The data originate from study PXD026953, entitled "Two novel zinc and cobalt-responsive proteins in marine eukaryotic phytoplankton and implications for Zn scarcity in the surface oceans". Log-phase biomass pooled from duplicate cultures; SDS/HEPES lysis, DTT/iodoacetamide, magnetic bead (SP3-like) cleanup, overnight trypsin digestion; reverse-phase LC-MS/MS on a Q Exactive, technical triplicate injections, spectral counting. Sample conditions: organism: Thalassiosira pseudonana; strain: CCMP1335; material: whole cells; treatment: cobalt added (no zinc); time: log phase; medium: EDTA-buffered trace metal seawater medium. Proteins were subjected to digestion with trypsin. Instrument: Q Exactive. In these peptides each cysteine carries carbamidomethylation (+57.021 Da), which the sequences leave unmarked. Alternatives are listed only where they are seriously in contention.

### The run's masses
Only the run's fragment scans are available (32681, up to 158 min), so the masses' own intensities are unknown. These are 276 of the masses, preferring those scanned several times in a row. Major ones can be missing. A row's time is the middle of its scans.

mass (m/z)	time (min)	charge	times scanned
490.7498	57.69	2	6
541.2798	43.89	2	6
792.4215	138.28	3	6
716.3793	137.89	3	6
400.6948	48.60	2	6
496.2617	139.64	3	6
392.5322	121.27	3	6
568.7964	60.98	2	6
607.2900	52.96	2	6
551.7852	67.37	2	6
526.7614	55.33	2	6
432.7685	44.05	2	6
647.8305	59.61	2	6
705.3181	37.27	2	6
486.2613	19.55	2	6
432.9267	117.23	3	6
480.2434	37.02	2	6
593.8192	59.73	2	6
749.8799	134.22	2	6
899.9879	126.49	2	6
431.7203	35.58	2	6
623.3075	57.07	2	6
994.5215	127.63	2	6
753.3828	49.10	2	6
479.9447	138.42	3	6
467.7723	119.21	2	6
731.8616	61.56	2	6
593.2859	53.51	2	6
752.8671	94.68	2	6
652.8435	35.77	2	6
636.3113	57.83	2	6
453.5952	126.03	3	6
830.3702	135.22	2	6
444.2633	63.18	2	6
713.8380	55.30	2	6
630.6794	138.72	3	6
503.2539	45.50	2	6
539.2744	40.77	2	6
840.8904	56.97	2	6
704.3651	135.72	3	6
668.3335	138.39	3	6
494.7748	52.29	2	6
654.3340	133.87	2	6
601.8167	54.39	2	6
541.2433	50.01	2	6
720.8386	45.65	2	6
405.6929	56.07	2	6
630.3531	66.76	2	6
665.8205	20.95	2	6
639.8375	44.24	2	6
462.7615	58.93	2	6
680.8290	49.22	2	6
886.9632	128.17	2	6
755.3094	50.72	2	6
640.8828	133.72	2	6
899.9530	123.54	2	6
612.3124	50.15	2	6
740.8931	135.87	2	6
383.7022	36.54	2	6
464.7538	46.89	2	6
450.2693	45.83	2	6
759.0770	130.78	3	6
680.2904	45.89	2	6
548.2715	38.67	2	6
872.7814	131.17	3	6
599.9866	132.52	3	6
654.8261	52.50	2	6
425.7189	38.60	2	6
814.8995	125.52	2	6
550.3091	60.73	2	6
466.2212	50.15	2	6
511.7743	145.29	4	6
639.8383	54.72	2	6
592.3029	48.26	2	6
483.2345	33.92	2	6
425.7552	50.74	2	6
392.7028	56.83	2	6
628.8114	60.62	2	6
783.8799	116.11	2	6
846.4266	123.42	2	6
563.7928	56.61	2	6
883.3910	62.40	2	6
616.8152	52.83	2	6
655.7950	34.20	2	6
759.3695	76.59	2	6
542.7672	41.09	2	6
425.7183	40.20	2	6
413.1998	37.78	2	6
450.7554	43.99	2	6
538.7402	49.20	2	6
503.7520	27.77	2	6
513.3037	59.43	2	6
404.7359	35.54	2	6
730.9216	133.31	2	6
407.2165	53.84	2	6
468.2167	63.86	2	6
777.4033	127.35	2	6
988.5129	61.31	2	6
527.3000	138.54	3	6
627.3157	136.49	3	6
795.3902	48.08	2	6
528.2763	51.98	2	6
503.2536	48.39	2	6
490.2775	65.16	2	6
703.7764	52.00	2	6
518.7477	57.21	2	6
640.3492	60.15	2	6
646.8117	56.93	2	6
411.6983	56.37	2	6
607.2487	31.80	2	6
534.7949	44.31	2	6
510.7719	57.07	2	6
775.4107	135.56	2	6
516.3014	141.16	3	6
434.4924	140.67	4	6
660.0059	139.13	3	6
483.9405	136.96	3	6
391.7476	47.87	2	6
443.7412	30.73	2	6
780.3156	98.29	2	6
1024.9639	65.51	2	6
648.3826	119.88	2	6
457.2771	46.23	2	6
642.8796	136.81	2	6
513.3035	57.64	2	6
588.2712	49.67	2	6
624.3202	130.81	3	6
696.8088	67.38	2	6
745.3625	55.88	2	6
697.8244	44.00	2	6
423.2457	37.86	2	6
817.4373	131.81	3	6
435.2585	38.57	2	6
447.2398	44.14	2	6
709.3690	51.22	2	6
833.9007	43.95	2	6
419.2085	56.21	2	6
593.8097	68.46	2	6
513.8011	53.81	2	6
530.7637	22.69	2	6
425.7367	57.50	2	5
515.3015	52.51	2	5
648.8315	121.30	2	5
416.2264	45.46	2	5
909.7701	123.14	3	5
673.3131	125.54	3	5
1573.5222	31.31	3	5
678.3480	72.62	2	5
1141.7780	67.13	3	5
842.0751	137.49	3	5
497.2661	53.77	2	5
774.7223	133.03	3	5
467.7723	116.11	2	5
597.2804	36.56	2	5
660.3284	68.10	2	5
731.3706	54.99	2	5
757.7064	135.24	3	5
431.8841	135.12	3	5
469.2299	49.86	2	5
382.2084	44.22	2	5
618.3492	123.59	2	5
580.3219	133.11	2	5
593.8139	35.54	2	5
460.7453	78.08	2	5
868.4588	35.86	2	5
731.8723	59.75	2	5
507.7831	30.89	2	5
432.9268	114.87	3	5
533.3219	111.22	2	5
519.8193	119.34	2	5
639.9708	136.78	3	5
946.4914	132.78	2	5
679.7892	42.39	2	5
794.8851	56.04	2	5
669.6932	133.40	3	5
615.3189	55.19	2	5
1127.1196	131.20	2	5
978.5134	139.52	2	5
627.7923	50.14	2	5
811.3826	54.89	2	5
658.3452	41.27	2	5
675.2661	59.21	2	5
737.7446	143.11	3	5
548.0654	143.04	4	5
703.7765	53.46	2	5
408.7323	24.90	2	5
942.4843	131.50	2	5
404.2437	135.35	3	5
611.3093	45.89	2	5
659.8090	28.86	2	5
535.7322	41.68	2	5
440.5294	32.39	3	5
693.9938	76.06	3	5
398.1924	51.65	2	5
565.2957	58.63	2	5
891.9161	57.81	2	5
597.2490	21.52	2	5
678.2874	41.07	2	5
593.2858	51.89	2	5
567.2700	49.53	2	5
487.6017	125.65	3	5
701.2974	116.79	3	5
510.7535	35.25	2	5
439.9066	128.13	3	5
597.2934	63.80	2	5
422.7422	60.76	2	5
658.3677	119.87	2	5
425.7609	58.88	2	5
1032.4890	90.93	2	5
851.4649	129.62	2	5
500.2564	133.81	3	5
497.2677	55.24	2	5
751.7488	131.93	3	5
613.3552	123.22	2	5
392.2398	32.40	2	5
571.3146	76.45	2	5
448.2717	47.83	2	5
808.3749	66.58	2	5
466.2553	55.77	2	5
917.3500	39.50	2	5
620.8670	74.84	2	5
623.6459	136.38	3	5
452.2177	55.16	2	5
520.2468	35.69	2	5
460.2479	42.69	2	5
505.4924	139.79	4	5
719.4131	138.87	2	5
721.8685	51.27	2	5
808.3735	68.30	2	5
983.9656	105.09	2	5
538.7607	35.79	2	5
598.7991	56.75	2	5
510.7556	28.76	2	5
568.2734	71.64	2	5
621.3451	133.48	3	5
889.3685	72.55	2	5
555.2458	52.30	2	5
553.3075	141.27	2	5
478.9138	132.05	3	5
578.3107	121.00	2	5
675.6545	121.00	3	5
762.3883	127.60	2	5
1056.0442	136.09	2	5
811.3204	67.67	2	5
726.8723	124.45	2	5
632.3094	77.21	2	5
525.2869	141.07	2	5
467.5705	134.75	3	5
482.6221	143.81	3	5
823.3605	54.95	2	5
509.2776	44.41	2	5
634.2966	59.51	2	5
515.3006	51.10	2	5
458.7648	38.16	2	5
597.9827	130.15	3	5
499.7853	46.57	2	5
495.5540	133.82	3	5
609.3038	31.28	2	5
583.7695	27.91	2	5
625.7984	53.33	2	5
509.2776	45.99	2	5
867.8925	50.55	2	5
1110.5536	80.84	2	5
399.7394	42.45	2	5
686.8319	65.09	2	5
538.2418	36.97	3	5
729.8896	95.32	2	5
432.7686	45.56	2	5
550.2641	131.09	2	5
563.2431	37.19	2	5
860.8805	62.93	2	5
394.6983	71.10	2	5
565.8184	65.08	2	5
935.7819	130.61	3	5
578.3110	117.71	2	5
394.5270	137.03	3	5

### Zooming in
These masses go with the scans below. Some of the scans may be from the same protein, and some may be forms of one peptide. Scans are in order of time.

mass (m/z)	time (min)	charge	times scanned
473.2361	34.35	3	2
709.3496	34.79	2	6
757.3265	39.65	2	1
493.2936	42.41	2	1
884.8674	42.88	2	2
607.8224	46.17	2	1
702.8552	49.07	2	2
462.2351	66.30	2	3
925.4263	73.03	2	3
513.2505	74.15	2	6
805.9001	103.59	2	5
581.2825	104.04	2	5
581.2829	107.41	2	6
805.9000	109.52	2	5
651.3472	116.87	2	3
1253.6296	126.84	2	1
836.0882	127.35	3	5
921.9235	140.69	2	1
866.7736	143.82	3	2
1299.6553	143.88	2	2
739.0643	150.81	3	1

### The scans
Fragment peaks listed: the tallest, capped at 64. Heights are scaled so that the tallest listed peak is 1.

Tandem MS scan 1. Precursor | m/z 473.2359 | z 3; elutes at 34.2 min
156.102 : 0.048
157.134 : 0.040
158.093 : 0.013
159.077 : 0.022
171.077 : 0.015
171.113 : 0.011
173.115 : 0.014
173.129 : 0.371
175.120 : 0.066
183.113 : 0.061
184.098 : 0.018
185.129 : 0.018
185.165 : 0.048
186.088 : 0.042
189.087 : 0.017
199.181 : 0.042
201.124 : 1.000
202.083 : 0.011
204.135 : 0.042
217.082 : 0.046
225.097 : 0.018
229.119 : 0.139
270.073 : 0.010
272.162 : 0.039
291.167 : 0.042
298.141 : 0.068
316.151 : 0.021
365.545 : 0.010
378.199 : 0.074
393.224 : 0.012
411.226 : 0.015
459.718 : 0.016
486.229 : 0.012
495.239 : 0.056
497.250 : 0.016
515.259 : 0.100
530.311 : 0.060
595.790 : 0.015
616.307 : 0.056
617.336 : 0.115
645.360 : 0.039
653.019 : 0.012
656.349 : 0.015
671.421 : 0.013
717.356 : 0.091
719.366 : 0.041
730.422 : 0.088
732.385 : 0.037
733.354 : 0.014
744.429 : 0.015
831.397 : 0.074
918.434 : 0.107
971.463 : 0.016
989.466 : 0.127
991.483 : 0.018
Marked peaks:
y2 +GK	204.135
y3 +S	291.167
y4 +S	378.199
y5 +H	515.259
y6 +T	616.307
y7 +T	717.356
y8 +N	831.397
y9 +S	918.434
y9++	459.718
y10 +A	989.466
y10++	495.239
b2 +DL	229.119
b3 +S	316.151
y5-H2O	497.250
y10-H2O	971.463
y10-H2O++	486.229
b3-H2O	298.141
b4-H2O	411.226
a2	201.124
internal LA-CO	157.134
internal AS	159.077
internal LA	185.129
internal SN	202.083
internal HS	225.097
internal SLA	272.162
Candidates, best first: {"DLSLASNTTHSSGK": "99%"}

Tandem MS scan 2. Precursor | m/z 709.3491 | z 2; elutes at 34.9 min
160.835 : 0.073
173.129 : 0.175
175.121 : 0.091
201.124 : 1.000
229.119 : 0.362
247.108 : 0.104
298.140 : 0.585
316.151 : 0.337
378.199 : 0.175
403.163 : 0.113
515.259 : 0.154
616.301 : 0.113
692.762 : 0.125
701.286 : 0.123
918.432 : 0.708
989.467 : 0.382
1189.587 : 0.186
The same neutral mass as scan 1, in a different charge state. Shared peaks include scan 1's b2, b3, y4, y5, y6, y9 and y10.
Marked peaks:
y4	378.199
y5 +H	515.259
y6 +T	616.301
y9 +SNT	918.432
y10 +A	989.467
y12 +SL	1189.587
b2 +DL	229.119
b3 +S	316.151
b3-H2O	298.140
a2	201.124
Candidates, best first: {"DLSLASNTTHSSGK": "99%"}

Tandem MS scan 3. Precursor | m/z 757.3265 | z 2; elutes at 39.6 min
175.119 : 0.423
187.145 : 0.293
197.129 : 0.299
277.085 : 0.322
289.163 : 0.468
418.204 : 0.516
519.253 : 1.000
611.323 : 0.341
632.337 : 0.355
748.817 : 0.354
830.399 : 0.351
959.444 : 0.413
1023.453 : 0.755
Marked peaks:
y1 +R	175.119
y2 +N	289.163
y3 +E	418.204
y4 +T	519.253
y5 +L	632.337
y8 +EDM[Oxidation]	1023.453
y7-CH4SO	830.399
y8-CH4SO	959.444
b2-H2O	197.129
a2	187.145
precursor-NH3++	748.817
internal EM[Oxidation]	277.085
Candidates, best first: {"LTEM[Oxidation]EDM[Oxidation]LTENR": "99%"}

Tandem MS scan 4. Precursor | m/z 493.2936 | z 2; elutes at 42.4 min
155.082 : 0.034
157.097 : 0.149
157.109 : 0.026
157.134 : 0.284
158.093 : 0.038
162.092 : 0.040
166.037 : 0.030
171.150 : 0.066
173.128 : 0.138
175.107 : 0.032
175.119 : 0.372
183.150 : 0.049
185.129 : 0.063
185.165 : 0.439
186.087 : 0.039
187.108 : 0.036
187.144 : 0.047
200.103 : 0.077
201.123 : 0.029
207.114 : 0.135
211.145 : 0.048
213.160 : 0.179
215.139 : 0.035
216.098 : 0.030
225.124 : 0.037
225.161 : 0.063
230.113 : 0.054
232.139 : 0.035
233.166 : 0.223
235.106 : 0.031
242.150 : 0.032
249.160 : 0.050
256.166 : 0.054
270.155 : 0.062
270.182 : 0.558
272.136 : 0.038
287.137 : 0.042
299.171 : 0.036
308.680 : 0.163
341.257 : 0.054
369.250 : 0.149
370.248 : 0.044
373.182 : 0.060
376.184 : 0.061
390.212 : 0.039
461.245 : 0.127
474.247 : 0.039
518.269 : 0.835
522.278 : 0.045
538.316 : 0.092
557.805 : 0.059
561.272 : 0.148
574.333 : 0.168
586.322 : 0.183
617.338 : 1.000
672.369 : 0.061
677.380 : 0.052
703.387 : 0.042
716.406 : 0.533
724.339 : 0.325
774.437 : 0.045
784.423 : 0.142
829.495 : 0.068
Marked peaks:
y1 +R	175.119
y3 +TN	390.212
y4 +A	461.245
y5 +G	518.269
y6 +V	617.338
y7 +V	716.406
y8 +I	829.495
b2 +GV	157.097
b3 +I	270.182
b4 +V	369.250
y1-H2O	157.109
y1-NH3	158.093
y2-NH3	272.136
y3-NH3	373.182
a4	341.257
internal VI-CO	185.165
internal VI	213.160
internal TN	216.098
internal GAT	230.113
internal VVG	256.166
internal ATN	287.137
Candidates, best first: {"GVIVVGATNR": "99%"}

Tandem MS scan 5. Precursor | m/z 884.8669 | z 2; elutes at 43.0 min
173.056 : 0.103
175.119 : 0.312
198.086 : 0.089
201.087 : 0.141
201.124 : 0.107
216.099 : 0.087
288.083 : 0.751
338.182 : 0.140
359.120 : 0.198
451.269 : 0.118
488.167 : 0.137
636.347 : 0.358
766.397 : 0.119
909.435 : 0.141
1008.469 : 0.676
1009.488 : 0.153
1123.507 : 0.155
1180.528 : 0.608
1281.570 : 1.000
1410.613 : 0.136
Marked peaks:
y1 +R	175.119
y2 +Y	338.182
y3 +L	451.269
y5 +GQ	636.347
y9	1008.469
y10 +D	1123.507
y11 +G	1180.528
y12 +T	1281.570
y13 +E	1410.613
b2 +DG	173.056
b3 +D	288.083
b4 +A	359.120
b5 +E	488.167
internal AE	201.087
Candidates, best first: {"DGDAETGDGGEEGQLYR": "99%"}

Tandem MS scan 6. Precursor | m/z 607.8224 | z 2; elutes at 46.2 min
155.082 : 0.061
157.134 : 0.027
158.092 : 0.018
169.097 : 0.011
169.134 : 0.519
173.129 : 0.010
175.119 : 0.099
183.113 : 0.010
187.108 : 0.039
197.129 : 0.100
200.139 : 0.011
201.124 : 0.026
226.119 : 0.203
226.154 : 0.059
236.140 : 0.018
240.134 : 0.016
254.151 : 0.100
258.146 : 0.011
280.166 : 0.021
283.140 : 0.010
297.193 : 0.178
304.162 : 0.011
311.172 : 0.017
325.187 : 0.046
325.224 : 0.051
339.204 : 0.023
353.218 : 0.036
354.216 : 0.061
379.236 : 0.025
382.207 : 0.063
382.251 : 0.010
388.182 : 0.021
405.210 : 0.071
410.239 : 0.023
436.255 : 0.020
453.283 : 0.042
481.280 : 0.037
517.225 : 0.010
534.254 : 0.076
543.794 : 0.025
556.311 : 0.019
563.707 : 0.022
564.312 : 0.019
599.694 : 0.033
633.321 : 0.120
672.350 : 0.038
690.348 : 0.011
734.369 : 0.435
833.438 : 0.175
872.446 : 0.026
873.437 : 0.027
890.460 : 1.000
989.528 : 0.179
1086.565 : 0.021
Marked peaks:
y1 +R	175.119
y2 +E	304.162
y3 +T	405.210
y4 +E	534.254
y5 +V	633.321
y6 +T	734.369
y7 +V	833.438
y8 +G	890.460
y9 +V	989.528
y10++ +P	543.794
b3 +AGP	226.119
b4 +V	325.187
b5 +G	382.207
b6 +V	481.280
y1-NH3	158.092
y3-NH3	388.182
y4-NH3	517.225
y8-H2O	872.446
y8-NH3	873.437
b7-H2O	564.312
a4	297.193
a5	354.216
a6	453.283
internal GP	155.082
internal PV-CO	169.134
internal VT-CO	173.129
internal VT-H2O	183.113
internal PV	197.129
internal VT	201.124
internal GVT-H2O	240.134
internal GPV	254.151
internal GVT	258.146
internal GPVG	311.172
internal PVGV	353.218
Candidates, best first: {"AGPVGVTVETER": "99%"}

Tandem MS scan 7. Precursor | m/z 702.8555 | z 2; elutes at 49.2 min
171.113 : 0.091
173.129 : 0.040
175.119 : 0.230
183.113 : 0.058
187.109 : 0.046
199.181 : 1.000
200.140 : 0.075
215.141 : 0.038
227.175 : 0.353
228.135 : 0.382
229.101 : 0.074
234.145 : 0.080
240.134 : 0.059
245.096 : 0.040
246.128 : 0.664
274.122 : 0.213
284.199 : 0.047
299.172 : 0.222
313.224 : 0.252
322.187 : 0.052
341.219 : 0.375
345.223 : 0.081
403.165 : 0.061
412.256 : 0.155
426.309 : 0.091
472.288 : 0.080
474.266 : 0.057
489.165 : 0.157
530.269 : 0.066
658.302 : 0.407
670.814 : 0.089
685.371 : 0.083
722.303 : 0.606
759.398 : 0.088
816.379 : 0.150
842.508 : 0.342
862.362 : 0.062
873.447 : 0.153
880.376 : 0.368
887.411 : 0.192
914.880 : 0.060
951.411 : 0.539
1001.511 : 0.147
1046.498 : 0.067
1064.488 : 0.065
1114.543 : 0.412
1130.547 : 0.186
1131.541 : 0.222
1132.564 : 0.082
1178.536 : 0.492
Marked peaks:
y2 +SK	234.145
y6	722.303
y8 +GT	880.376
y9 +A	951.411
y10 +I	1064.488
y12 +GG	1178.536
b2 +II	227.175
b3 +G	284.199
b4 +G	341.219
y6-CH4SO	658.302
y8-CH4SO	816.379
y8-H2O	862.362
y9-CH4SO	887.411
y10-H2O	1046.498
y12-CH4SO	1114.543
a2	199.181
a4	313.224
internal IG	171.113
internal IGG	228.135
internal PM[Oxidation]	245.096
internal GGIA	299.172
internal GTPM[Oxidation]	403.165
internal PM[Oxidation]ED	489.165
Candidates, best first: {"IIGGIAGTPM[Oxidation]EDSK": "99%"}

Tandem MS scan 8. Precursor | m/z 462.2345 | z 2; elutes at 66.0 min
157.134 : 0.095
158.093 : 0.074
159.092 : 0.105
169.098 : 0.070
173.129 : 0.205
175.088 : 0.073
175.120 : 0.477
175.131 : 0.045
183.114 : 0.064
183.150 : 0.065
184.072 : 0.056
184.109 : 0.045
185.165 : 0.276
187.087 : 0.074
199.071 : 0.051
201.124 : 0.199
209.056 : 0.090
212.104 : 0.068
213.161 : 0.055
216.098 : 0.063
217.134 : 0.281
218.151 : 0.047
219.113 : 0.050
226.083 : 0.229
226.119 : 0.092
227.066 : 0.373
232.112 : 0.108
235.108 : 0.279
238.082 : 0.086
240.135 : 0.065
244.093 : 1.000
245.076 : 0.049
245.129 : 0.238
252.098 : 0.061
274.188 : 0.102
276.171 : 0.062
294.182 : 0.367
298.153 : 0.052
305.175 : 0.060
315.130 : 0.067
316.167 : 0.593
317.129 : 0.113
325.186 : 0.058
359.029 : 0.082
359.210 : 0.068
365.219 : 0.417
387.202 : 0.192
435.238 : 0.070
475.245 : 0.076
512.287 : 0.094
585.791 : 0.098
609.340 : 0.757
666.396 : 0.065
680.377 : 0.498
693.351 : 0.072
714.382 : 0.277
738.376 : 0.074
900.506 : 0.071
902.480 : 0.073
Marked peaks:
y2 +FK	294.182
y3 +A	365.219
y4 +F	512.287
y5 +P	609.340
y5++	305.175
y6 +A	680.377
b2 +DQ	244.093
b3 +A	315.130
y2-H2O	276.171
b2-H2O	226.083
b2-NH3	227.066
a2	216.098
internal AP	169.098
internal PF-CO	217.134
internal FA	219.113
internal PF	245.129
internal APF	316.167
internal APFA	387.202
Candidates, best first: {"DQAPFAFK": "99%"}

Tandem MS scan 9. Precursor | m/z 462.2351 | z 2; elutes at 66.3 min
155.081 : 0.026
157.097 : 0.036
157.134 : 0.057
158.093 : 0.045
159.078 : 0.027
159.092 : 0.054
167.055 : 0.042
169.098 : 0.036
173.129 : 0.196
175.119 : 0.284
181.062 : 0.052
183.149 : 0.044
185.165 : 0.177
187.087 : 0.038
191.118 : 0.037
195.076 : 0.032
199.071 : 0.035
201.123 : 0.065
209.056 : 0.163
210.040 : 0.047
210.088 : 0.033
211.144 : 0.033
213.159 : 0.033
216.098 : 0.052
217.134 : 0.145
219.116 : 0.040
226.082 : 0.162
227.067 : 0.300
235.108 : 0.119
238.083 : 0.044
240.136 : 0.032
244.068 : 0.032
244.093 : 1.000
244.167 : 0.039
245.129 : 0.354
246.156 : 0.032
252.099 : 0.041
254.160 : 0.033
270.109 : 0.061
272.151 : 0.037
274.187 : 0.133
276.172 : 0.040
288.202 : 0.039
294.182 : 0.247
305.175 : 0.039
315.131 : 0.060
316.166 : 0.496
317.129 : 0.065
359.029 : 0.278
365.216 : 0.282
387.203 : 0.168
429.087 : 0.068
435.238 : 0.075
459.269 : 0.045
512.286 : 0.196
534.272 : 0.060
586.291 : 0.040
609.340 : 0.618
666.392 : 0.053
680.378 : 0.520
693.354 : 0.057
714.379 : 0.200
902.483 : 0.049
The same precursor as scan 8 and at about the same time. The peaks in common include that scan's b2, b3, y2, y3, y4, y5, y5++ and y6.
Marked peaks:
y2 +FK	294.182
y3 +A	365.216
y4 +F	512.286
y5 +P	609.340
y5++	305.175
y6 +A	680.378
b2 +DQ	244.093
b3 +A	315.131
y2-H2O	276.172
b2-H2O	226.082
b2-NH3	227.067
a2	216.098
internal AP	169.098
internal PF-CO	217.134
internal PF	245.129
internal APF	316.166
internal APFA	387.203
Candidates, best first: {"DQAPFAFK": "99%"}

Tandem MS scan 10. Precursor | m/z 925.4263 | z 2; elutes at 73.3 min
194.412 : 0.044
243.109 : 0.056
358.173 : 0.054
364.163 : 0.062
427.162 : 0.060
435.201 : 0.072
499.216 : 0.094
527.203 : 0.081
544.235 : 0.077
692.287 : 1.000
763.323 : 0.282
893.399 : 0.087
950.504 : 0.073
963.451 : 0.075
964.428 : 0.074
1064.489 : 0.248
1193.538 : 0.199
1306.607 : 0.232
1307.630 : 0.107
Marked peaks:
y3 +GCK	364.163
y4 +A	435.201
y6 +PC	692.287
y7 +A	763.323
y9 +SL	963.451
y10 +T	1064.489
y11 +E	1193.538
y12 +L	1306.607
b6	544.235
b5-H2O	427.162
b6-NH3	527.203
internal GSNV	358.173
Candidates, best first: {"ADGSNVLETSLAPCAGCK": "90%"}

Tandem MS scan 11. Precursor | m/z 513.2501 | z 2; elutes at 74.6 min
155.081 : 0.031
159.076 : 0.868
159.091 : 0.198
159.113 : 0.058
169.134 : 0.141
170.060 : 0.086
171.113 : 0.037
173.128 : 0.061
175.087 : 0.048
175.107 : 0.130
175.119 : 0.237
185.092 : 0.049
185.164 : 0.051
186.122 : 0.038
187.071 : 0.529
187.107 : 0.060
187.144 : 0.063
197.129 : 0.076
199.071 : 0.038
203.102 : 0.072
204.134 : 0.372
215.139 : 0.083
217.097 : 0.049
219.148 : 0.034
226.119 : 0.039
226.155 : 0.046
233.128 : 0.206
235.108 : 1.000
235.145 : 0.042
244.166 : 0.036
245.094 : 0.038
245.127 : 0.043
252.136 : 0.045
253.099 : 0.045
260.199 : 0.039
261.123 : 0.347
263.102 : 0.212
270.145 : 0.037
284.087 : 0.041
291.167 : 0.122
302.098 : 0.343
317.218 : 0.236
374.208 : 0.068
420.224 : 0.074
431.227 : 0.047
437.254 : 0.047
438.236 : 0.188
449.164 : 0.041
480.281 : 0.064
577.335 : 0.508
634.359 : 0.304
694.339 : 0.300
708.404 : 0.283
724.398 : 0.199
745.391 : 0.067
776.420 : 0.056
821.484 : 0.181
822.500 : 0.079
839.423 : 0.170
Marked peaks:
y2 +GK	204.134
y3 +I	317.218
y4 +Y	480.281
y5 +P	577.335
y6 +F	724.398
y7 +D	839.423
b2 +DA	187.071
b3 +D	302.098
b4 +F	449.164
y2-H2O	186.122
y2-NH3	187.107
b3-H2O	284.087
a2	159.076
internal PYI	374.208
internal PYIG	431.227
Candidates, best first: {"DADFPYIGK": "99%"}

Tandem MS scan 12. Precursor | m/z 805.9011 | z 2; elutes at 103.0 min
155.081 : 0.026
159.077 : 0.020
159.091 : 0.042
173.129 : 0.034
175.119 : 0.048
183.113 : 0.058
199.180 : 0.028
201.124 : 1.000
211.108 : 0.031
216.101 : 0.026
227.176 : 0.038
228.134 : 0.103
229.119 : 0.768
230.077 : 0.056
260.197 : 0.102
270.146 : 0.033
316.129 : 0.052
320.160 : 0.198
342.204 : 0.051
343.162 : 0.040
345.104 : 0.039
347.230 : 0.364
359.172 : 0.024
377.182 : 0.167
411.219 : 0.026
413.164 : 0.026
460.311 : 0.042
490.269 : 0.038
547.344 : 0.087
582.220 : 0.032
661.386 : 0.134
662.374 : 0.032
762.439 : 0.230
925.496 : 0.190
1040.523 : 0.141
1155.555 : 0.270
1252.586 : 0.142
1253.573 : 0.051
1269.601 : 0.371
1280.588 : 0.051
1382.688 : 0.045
Marked peaks:
y2 +LK	260.197
y3 +S	347.230
y4 +I	460.311
y5 +S	547.344
y6 +N	661.386
y7 +T	762.439
y8 +Y	925.496
y9 +D	1040.523
y10 +D	1155.555
y11 +N	1269.601
y12 +L	1382.688
b2 +DL	229.119
b3 +L	342.204
y11-NH3	1252.586
b2-H2O	211.108
a2	201.124
internal LL-CO	199.180
internal LL	227.176
internal LN	228.134
internal ND	230.077
internal LND	343.162
internal NDD	345.104
Candidates, best first: {"DLLNDDYTNSISLK": "99%"}

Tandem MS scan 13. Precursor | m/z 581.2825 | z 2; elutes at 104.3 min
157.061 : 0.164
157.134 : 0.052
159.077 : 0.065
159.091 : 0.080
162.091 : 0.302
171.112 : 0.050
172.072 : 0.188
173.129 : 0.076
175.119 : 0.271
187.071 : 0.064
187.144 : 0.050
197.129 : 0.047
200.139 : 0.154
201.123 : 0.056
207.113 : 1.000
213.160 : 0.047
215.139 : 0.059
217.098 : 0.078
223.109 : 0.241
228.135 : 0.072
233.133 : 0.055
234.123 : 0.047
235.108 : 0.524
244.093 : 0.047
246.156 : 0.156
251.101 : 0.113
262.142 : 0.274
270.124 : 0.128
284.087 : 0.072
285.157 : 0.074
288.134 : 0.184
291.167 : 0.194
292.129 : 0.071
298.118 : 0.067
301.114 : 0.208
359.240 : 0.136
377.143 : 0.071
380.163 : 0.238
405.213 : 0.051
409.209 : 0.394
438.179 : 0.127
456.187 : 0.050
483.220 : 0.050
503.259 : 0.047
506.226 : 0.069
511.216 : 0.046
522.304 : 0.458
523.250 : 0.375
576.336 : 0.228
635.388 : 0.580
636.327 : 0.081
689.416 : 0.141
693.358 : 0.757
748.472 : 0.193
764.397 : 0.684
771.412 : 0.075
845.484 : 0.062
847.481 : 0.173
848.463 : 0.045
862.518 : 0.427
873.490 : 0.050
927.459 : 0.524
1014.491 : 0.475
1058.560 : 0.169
Marked peaks:
y2 +DK	262.142
y3 +F	409.209
y4 +N	523.250
y6 +GL	693.358
y7 +A	764.397
y8 +Y	927.459
y9 +S	1014.491
b2 +FS	235.108
y4-NH3	506.226
b2-H2O	217.098
b3-H2O	380.163
a2	207.113
internal GL	171.112
internal LN-CO	200.139
internal SY-CO	223.109
internal LN	228.135
internal SY	251.101
internal GLN	285.157
internal YAG	292.129
internal YAGL	405.213
Candidates, best first: {"FSYAGLNFDK": "99%"}
Another precursor seems to contribute: NGENLLYLAR, charge 2, m/z 581.81; its peaks: b2 172.072, y1 175.119, y2 246.156, b3 301.114, y3 359.240, y4 522.304, y5 635.388, y6 748.472, y7 862.518

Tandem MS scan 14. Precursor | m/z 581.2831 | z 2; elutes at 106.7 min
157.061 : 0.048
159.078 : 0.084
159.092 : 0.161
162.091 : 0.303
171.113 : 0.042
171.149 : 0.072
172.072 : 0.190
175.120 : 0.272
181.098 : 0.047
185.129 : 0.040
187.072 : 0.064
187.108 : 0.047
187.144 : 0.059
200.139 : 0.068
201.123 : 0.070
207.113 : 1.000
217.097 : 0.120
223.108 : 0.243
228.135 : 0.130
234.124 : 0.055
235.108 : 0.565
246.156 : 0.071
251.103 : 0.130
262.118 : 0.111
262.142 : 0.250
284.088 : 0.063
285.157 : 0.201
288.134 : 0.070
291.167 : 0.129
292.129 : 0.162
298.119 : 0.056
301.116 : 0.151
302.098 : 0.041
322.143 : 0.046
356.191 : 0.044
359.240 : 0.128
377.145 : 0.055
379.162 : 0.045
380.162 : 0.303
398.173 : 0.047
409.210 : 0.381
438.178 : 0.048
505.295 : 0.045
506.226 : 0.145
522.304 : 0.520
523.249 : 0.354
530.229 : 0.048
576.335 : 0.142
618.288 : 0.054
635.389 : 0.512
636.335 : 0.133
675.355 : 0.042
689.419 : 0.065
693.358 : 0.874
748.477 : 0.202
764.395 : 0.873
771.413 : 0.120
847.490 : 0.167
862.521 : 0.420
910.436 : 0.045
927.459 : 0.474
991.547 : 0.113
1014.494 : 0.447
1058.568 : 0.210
The same precursor as scan 13, but 2 min later. Shared peaks include scan 13's b2, y2, y3, y4, y6, y7, y8 and y9.
Marked peaks:
y2 +DK	262.142
y3 +F	409.210
y4 +N	523.249
y5 +L	636.335
y6 +G	693.358
y7 +A	764.395
y8 +Y	927.459
y9 +S	1014.494
b2 +FS	235.108
b3 +Y	398.173
y4-NH3	506.226
y6-H2O	675.355
y8-NH3	910.436
b2-H2O	217.097
b3-H2O	380.162
a2	207.113
internal GL	171.113
internal LN-CO	200.139
internal SY-CO	223.108
internal LN	228.135
internal NF-CO	234.124
internal SY	251.103
internal NF	262.118
internal GLN	285.157
internal YAG	292.129
internal SYA	322.143
internal AGLN	356.191
internal NFD	377.145
internal SYAG	379.162
Candidates, best first: {"FSYAGLNFDK": "99%"}
Another precursor seems to contribute: NGENLLYLAR, charge 2, m/z 581.82; its peaks: b2 172.072, y1 175.120, y2 246.156, b3 301.116, y3 359.240, y4 522.304, y5 635.389, y6 748.477, y7 862.521

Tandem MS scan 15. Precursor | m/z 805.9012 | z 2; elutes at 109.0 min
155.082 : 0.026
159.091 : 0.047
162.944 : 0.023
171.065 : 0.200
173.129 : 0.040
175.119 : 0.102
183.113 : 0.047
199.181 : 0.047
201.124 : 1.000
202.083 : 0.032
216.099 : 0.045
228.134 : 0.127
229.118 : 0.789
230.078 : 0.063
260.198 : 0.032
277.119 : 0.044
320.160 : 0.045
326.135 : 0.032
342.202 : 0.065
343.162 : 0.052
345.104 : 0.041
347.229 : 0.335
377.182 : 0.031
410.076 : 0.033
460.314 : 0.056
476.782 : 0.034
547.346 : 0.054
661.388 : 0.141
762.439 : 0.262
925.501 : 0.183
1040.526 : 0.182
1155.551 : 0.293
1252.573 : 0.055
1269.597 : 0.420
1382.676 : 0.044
Same precursor as scan 12, but 6 min later. Shared peaks include scan 12's y5, y6, y7, y8, y9, y10, y11 and y12.
Marked peaks:
y2 +LK	260.198
y3 +S	347.229
y4 +I	460.314
y5 +S	547.346
y6 +N	661.388
y7 +T	762.439
y8 +Y	925.501
y9 +D	1040.526
y10 +D	1155.551
y11 +N	1269.597
y12 +L	1382.676
b2 +DL	229.118
b3 +L	342.202
y11-NH3	1252.573
a2	201.124
internal NS	202.083
internal TN	216.099
internal LN	228.134
internal ND	230.078
internal LND	343.162
internal NDD	345.104
Candidates, best first: {"DLLNDDYTNSISLK": "99%"}

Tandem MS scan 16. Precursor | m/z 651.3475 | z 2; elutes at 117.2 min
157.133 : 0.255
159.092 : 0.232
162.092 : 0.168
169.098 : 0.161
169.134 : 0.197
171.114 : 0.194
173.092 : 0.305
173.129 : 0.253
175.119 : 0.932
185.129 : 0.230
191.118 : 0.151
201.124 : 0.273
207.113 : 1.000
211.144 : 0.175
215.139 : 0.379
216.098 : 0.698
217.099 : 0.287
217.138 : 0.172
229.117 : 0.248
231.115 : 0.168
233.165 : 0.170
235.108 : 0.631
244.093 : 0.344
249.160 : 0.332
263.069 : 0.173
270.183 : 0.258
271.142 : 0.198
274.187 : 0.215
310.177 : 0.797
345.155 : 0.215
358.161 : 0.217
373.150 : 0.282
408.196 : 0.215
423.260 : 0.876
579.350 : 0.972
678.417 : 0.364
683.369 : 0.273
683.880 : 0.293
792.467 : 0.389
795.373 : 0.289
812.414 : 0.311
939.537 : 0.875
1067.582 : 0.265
Marked peaks:
y2 +YK	310.177
y3 +L	423.260
y5 +GV	579.350
y6 +V	678.417
y7 +N	792.467
y8 +F	939.537
y9 +Q	1067.582
b2 +FS	235.108
b2-H2O	217.099
b3-H2O	345.155
a2	207.113
internal SQ	216.098
internal GVL	270.183
internal NVG	271.142
Candidates, best first: {"FSQFNVGVLYK": "99%"}

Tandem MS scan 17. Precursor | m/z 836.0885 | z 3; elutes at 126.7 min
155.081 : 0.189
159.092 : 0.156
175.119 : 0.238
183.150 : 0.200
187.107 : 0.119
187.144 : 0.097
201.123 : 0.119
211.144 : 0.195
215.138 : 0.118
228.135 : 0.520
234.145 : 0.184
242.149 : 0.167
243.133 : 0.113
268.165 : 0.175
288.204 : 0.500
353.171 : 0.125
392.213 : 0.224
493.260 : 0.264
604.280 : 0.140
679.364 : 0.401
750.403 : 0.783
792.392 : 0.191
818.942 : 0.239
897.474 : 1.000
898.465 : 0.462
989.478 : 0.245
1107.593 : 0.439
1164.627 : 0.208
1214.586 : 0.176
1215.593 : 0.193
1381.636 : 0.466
Marked peaks:
y2 +SK	234.145
y4 +SA	392.213
y5 +T	493.260
y7 +SV	679.364
y8 +A	750.403
y9 +F	897.474
y11 +PL	1107.593
y12 +G	1164.627
b3 +AGL	242.149
b8	792.392
y19-H2O++	898.465
b11-H2O	989.478
b15-H2O	1381.636
internal GP	155.081
internal PL-CO	183.150
internal SV	187.107
internal LS	201.123
internal PL	211.144
internal VGA	228.135
internal GPL	268.165
Candidates, best first: {"AGLSSYNVGASYATGPLFASVTSASK": "90%"}

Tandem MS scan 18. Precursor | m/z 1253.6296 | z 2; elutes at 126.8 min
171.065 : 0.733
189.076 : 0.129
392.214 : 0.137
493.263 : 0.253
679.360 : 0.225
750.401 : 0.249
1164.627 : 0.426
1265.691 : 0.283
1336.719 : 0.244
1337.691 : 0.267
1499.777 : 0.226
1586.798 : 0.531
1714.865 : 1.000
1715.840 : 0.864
Same neutral mass as scan 17, at another charge and at about the same time. Recurring here: that scan's y4, y5, y7, y8 and y12.
Marked peaks:
y4	392.214
y5 +T	493.263
y7 +SV	679.360
y8 +A	750.401
y12	1164.627
y14 +AT	1336.719
y15 +Y	1499.777
y16 +S	1586.798
y18 +GA	1714.865
Candidates, best first: {"AGLSSYNVGASYATGPLFASVTSASK": "90%"}

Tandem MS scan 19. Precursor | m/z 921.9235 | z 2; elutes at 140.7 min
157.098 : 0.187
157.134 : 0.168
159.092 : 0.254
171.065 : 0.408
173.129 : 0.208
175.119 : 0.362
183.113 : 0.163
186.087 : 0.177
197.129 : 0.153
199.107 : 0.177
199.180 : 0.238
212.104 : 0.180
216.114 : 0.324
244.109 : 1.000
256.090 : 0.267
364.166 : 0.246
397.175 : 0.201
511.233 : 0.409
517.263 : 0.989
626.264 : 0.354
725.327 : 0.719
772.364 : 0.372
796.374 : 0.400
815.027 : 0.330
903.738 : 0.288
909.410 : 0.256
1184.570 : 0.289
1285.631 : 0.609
Marked peaks:
y3 +CGK	364.166
y4 +F	511.233
y5 +D	626.264
y6 +V	725.327
y7 +A	796.374
y10 +FLQ	1184.570
y11 +T	1285.631
b2 +GW	244.109
a2	216.114
internal GQ	186.087
imm. W	159.092
Candidates, best first: {"GWEGQTFLQAVDFCGK": "99%"}

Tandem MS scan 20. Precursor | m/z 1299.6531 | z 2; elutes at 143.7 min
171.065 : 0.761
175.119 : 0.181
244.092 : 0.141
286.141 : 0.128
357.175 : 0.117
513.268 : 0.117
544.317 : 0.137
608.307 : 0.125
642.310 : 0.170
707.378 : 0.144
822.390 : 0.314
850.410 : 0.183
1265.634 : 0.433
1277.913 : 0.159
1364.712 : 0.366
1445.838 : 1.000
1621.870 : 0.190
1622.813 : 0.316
Marked peaks:
y5	608.307
y6 +V	707.378
y7 +D	822.390
y12	1265.634
y13 +V	1364.712
y16 +GSI	1621.870
b3 +GAD	244.092
b4 +L	357.175
b6 +GV	513.268
b7 +E	642.310
internal DLG	286.141
Candidates, best first: {"GADLGVEYTAGSIVTTGALDVLNM[Oxidation]SK": "90%"}

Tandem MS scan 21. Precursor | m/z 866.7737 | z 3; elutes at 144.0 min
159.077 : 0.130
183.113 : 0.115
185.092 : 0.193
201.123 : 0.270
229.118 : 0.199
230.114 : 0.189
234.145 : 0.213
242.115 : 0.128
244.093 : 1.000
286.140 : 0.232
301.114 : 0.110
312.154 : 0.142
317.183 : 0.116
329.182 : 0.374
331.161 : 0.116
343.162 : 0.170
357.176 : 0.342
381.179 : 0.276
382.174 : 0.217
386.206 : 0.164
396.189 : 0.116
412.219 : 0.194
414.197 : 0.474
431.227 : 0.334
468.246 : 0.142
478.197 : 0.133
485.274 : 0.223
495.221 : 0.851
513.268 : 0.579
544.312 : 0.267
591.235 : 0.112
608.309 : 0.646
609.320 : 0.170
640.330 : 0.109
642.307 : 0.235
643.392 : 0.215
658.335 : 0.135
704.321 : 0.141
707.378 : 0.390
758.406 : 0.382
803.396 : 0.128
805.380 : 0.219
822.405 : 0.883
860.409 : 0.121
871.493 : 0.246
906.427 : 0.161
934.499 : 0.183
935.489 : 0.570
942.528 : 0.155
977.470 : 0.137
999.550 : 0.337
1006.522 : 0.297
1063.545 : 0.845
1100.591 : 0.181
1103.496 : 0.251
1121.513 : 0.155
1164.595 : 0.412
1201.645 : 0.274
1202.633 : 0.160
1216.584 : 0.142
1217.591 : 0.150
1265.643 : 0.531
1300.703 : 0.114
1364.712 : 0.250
Same neutral mass as scan 20, in a different charge state and at about the same time. The peaks in common include that scan's b4, b6, b7, y5, y6, y7, y12 and y13.
Marked peaks:
y2 +SK	234.145
y3 +M[Oxidation]	381.179
y4 +N	495.221
y5 +L	608.309
y6 +V	707.378
y7 +D	822.405
y8 +L	935.489
y8++	468.246
y9 +A	1006.522
y10 +G	1063.545
y11 +T	1164.595
y12 +T	1265.643
y13 +V	1364.712
b3 +GAD	244.093
b4 +L	357.176
b5 +G	414.197
b6 +V	513.268
b7 +E	642.307
b8 +Y	805.380
b9 +T	906.427
b10 +A	977.470
b12 +GS	1121.513
y3-CH4SO	317.183
y4-CH4SO	431.227
y4-NH3	478.197
y5-CH4SO	544.312
y7-CH4SO	758.406
y8-CH4SO	871.493
y9-CH4SO	942.528
y10-CH4SO	999.550
y11-CH4SO	1100.591
y12-CH4SO	1201.645
b5-H2O	396.189
b12-H2O	1103.496
b13-H2O	1216.584
a4	329.182
a5	386.206
a6	485.274
internal TG	159.077
internal SI-H2O	183.113
internal SI	201.123
internal DL	229.118
internal TAG	230.114
internal DLG	286.140
internal TTGA	331.161
b13-H2O iso1	1217.591
Candidates, best first: {"GADLGVEYTAGSIVTTGALDVLNM[Oxidation]SK": "99%"}

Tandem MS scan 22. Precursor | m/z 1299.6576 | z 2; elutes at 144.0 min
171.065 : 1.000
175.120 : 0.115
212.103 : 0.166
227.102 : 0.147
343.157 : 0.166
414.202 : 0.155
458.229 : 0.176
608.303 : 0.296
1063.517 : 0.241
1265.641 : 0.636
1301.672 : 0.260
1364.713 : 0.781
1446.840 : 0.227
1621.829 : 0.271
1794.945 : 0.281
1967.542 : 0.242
Same neutral mass as scan 21, at another charge and at about the same time. Recurring here: that scan's b5, y5, y12 and y13.
Marked peaks:
y5	608.303
y12	1265.641
y13 +V	1364.713
y16 +GSI	1621.829
b5	414.202
Candidates, best first: {"GADLGVEYTAGSIVTTGALDVLNM[Oxidation]SK": "60%", "none of these": "40%"}

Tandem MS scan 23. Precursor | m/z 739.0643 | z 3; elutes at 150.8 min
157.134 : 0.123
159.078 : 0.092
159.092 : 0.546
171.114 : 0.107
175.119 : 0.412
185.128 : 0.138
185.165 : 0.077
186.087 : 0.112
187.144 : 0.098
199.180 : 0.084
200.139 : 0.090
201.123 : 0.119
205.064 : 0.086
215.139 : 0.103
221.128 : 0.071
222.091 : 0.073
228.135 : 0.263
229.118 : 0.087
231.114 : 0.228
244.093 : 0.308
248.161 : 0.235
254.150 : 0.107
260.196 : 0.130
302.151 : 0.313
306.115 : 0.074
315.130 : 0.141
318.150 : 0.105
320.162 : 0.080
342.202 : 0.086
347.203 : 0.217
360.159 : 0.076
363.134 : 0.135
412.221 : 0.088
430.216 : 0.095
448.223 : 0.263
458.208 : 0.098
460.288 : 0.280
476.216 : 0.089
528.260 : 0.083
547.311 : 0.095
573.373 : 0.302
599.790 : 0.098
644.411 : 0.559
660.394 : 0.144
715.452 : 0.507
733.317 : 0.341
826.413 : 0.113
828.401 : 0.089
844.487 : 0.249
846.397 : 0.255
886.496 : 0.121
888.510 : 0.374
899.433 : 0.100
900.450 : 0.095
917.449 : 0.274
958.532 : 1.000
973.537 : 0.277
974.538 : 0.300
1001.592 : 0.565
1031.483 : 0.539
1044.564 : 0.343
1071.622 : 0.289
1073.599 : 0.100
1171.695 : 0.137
Marked peaks:
y1 +R	175.119
y3 +AT	347.203
y4 +L	460.288
y5 +I	573.373
y6 +A	644.411
y7 +A	715.452
y8 +E	844.487
y9 +N	958.532
y10 +L	1071.622
b8	733.317
b9 +L	846.397
b10 +A	917.449
b11 +N	1031.483
b9-H2O	828.401
b10-H2O	899.433
a2	171.114
a3	228.135
internal LA-CO	157.134
internal LA	185.128
internal AN	186.087
internal DL-CO	201.123
internal DL	229.118
internal NE	244.093
internal PGF	302.151
internal NEA	315.130
Candidates, best first: {"TPGFSGADLANLLNEAAILATR": "99%"}

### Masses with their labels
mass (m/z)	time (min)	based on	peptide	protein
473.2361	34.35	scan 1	DLSLASNTTHSSGK	Uncharacterized protein (B8BQH4)
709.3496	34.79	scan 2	DLSLASNTTHSSGK	Uncharacterized protein (B8BQH4)
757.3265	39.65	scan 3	LTEM[Oxidation]EDM[Oxidation]LTENR	nad7
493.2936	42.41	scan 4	GVIVVGATNR	ftsH
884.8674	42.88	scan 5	DGDAETGDGGEEGQLYR	DUF7495 domain-containing protein (B5YNI6)
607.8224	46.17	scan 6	AGPVGVTVETER	Uncharacterized protein (B8BQH4)
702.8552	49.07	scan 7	IIGGIAGTPM[Oxidation]EDSK	ftsH
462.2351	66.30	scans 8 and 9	DQAPFAFK	NAD(P)-binding domain-containing protein (B8CBE7)
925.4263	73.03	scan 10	ADGSNVLETSLAPCAGCK	Uncharacterized protein (B8BQH4)
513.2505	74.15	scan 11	DADFPYIGK	NAD(P)-binding domain-containing protein (B8CBE7)
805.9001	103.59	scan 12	DLLNDDYTNSISLK	Uncharacterized protein (B8BQH4)
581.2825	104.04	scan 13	FSYAGLNFDK	Uncharacterized protein (B8BQH4)
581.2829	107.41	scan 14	FSYAGLNFDK	Uncharacterized protein (B8BQH4)
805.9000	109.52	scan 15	DLLNDDYTNSISLK	Uncharacterized protein (B8BQH4)
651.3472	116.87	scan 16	FSQFNVGVLYK	Uncharacterized protein (B8BQH4)
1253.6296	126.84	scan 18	AGLSSYNVGASYATGPLFASVTSASK	Uncharacterized protein (B8BQH4)
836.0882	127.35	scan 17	AGLSSYNVGASYATGPLFASVTSASK	Uncharacterized protein (B8BQH4)
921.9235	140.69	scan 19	GWEGQTFLQAVDFCGK	DUF7495 domain-containing protein (B5YNI6)
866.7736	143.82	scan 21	GADLGVEYTAGSIVTTGALDVLNM[Oxidation]SK	Uncharacterized protein (B8BQH4)
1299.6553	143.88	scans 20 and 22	GADLGVEYTAGSIVTTGALDVLNM[Oxidation]SK	Uncharacterized protein (B8BQH4)
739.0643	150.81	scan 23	TPGFSGADLANLLNEAAILATR	ftsH

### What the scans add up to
- Scans 1, 2, 6, 10, 12, 13, 14, 15, 16, 17, 18, 20 and 21: 8 peptides of Uncharacterized protein (THAPSDRAFT_25918, B8BQH4, Thalassiosira pseudonana). These scans cover residues 14-27, 32-43, 57-66, 71-88, 96-121, 149-185 and 189-202 of its 268 residues. Scan 22 may belong here too.
- Scans 4, 7 and 23: 3 peptides of ATP-dependent zinc metalloprotease FtsH (ftsH, A0A8F0WFV0, Thalassiosira pseudonana). These scans cover residues 356-365, 419-440 and 458-471 of its 677 residues.
- Scans 5 and 19: 2 peptides of DUF7495 domain-containing protein (THAPS_23556, B5YNI6, Thalassiosira pseudonana). These scans cover residues 155-171 and 500-515 of its 1276 residues.
- Scans 8, 9 and 11: 2 peptides of NAD(P)-binding domain-containing protein (THAPSDRAFT_9467, B8CBE7, Thalassiosira pseudonana). These scans cover residues 168-175 and 245-253 of its 277 residues.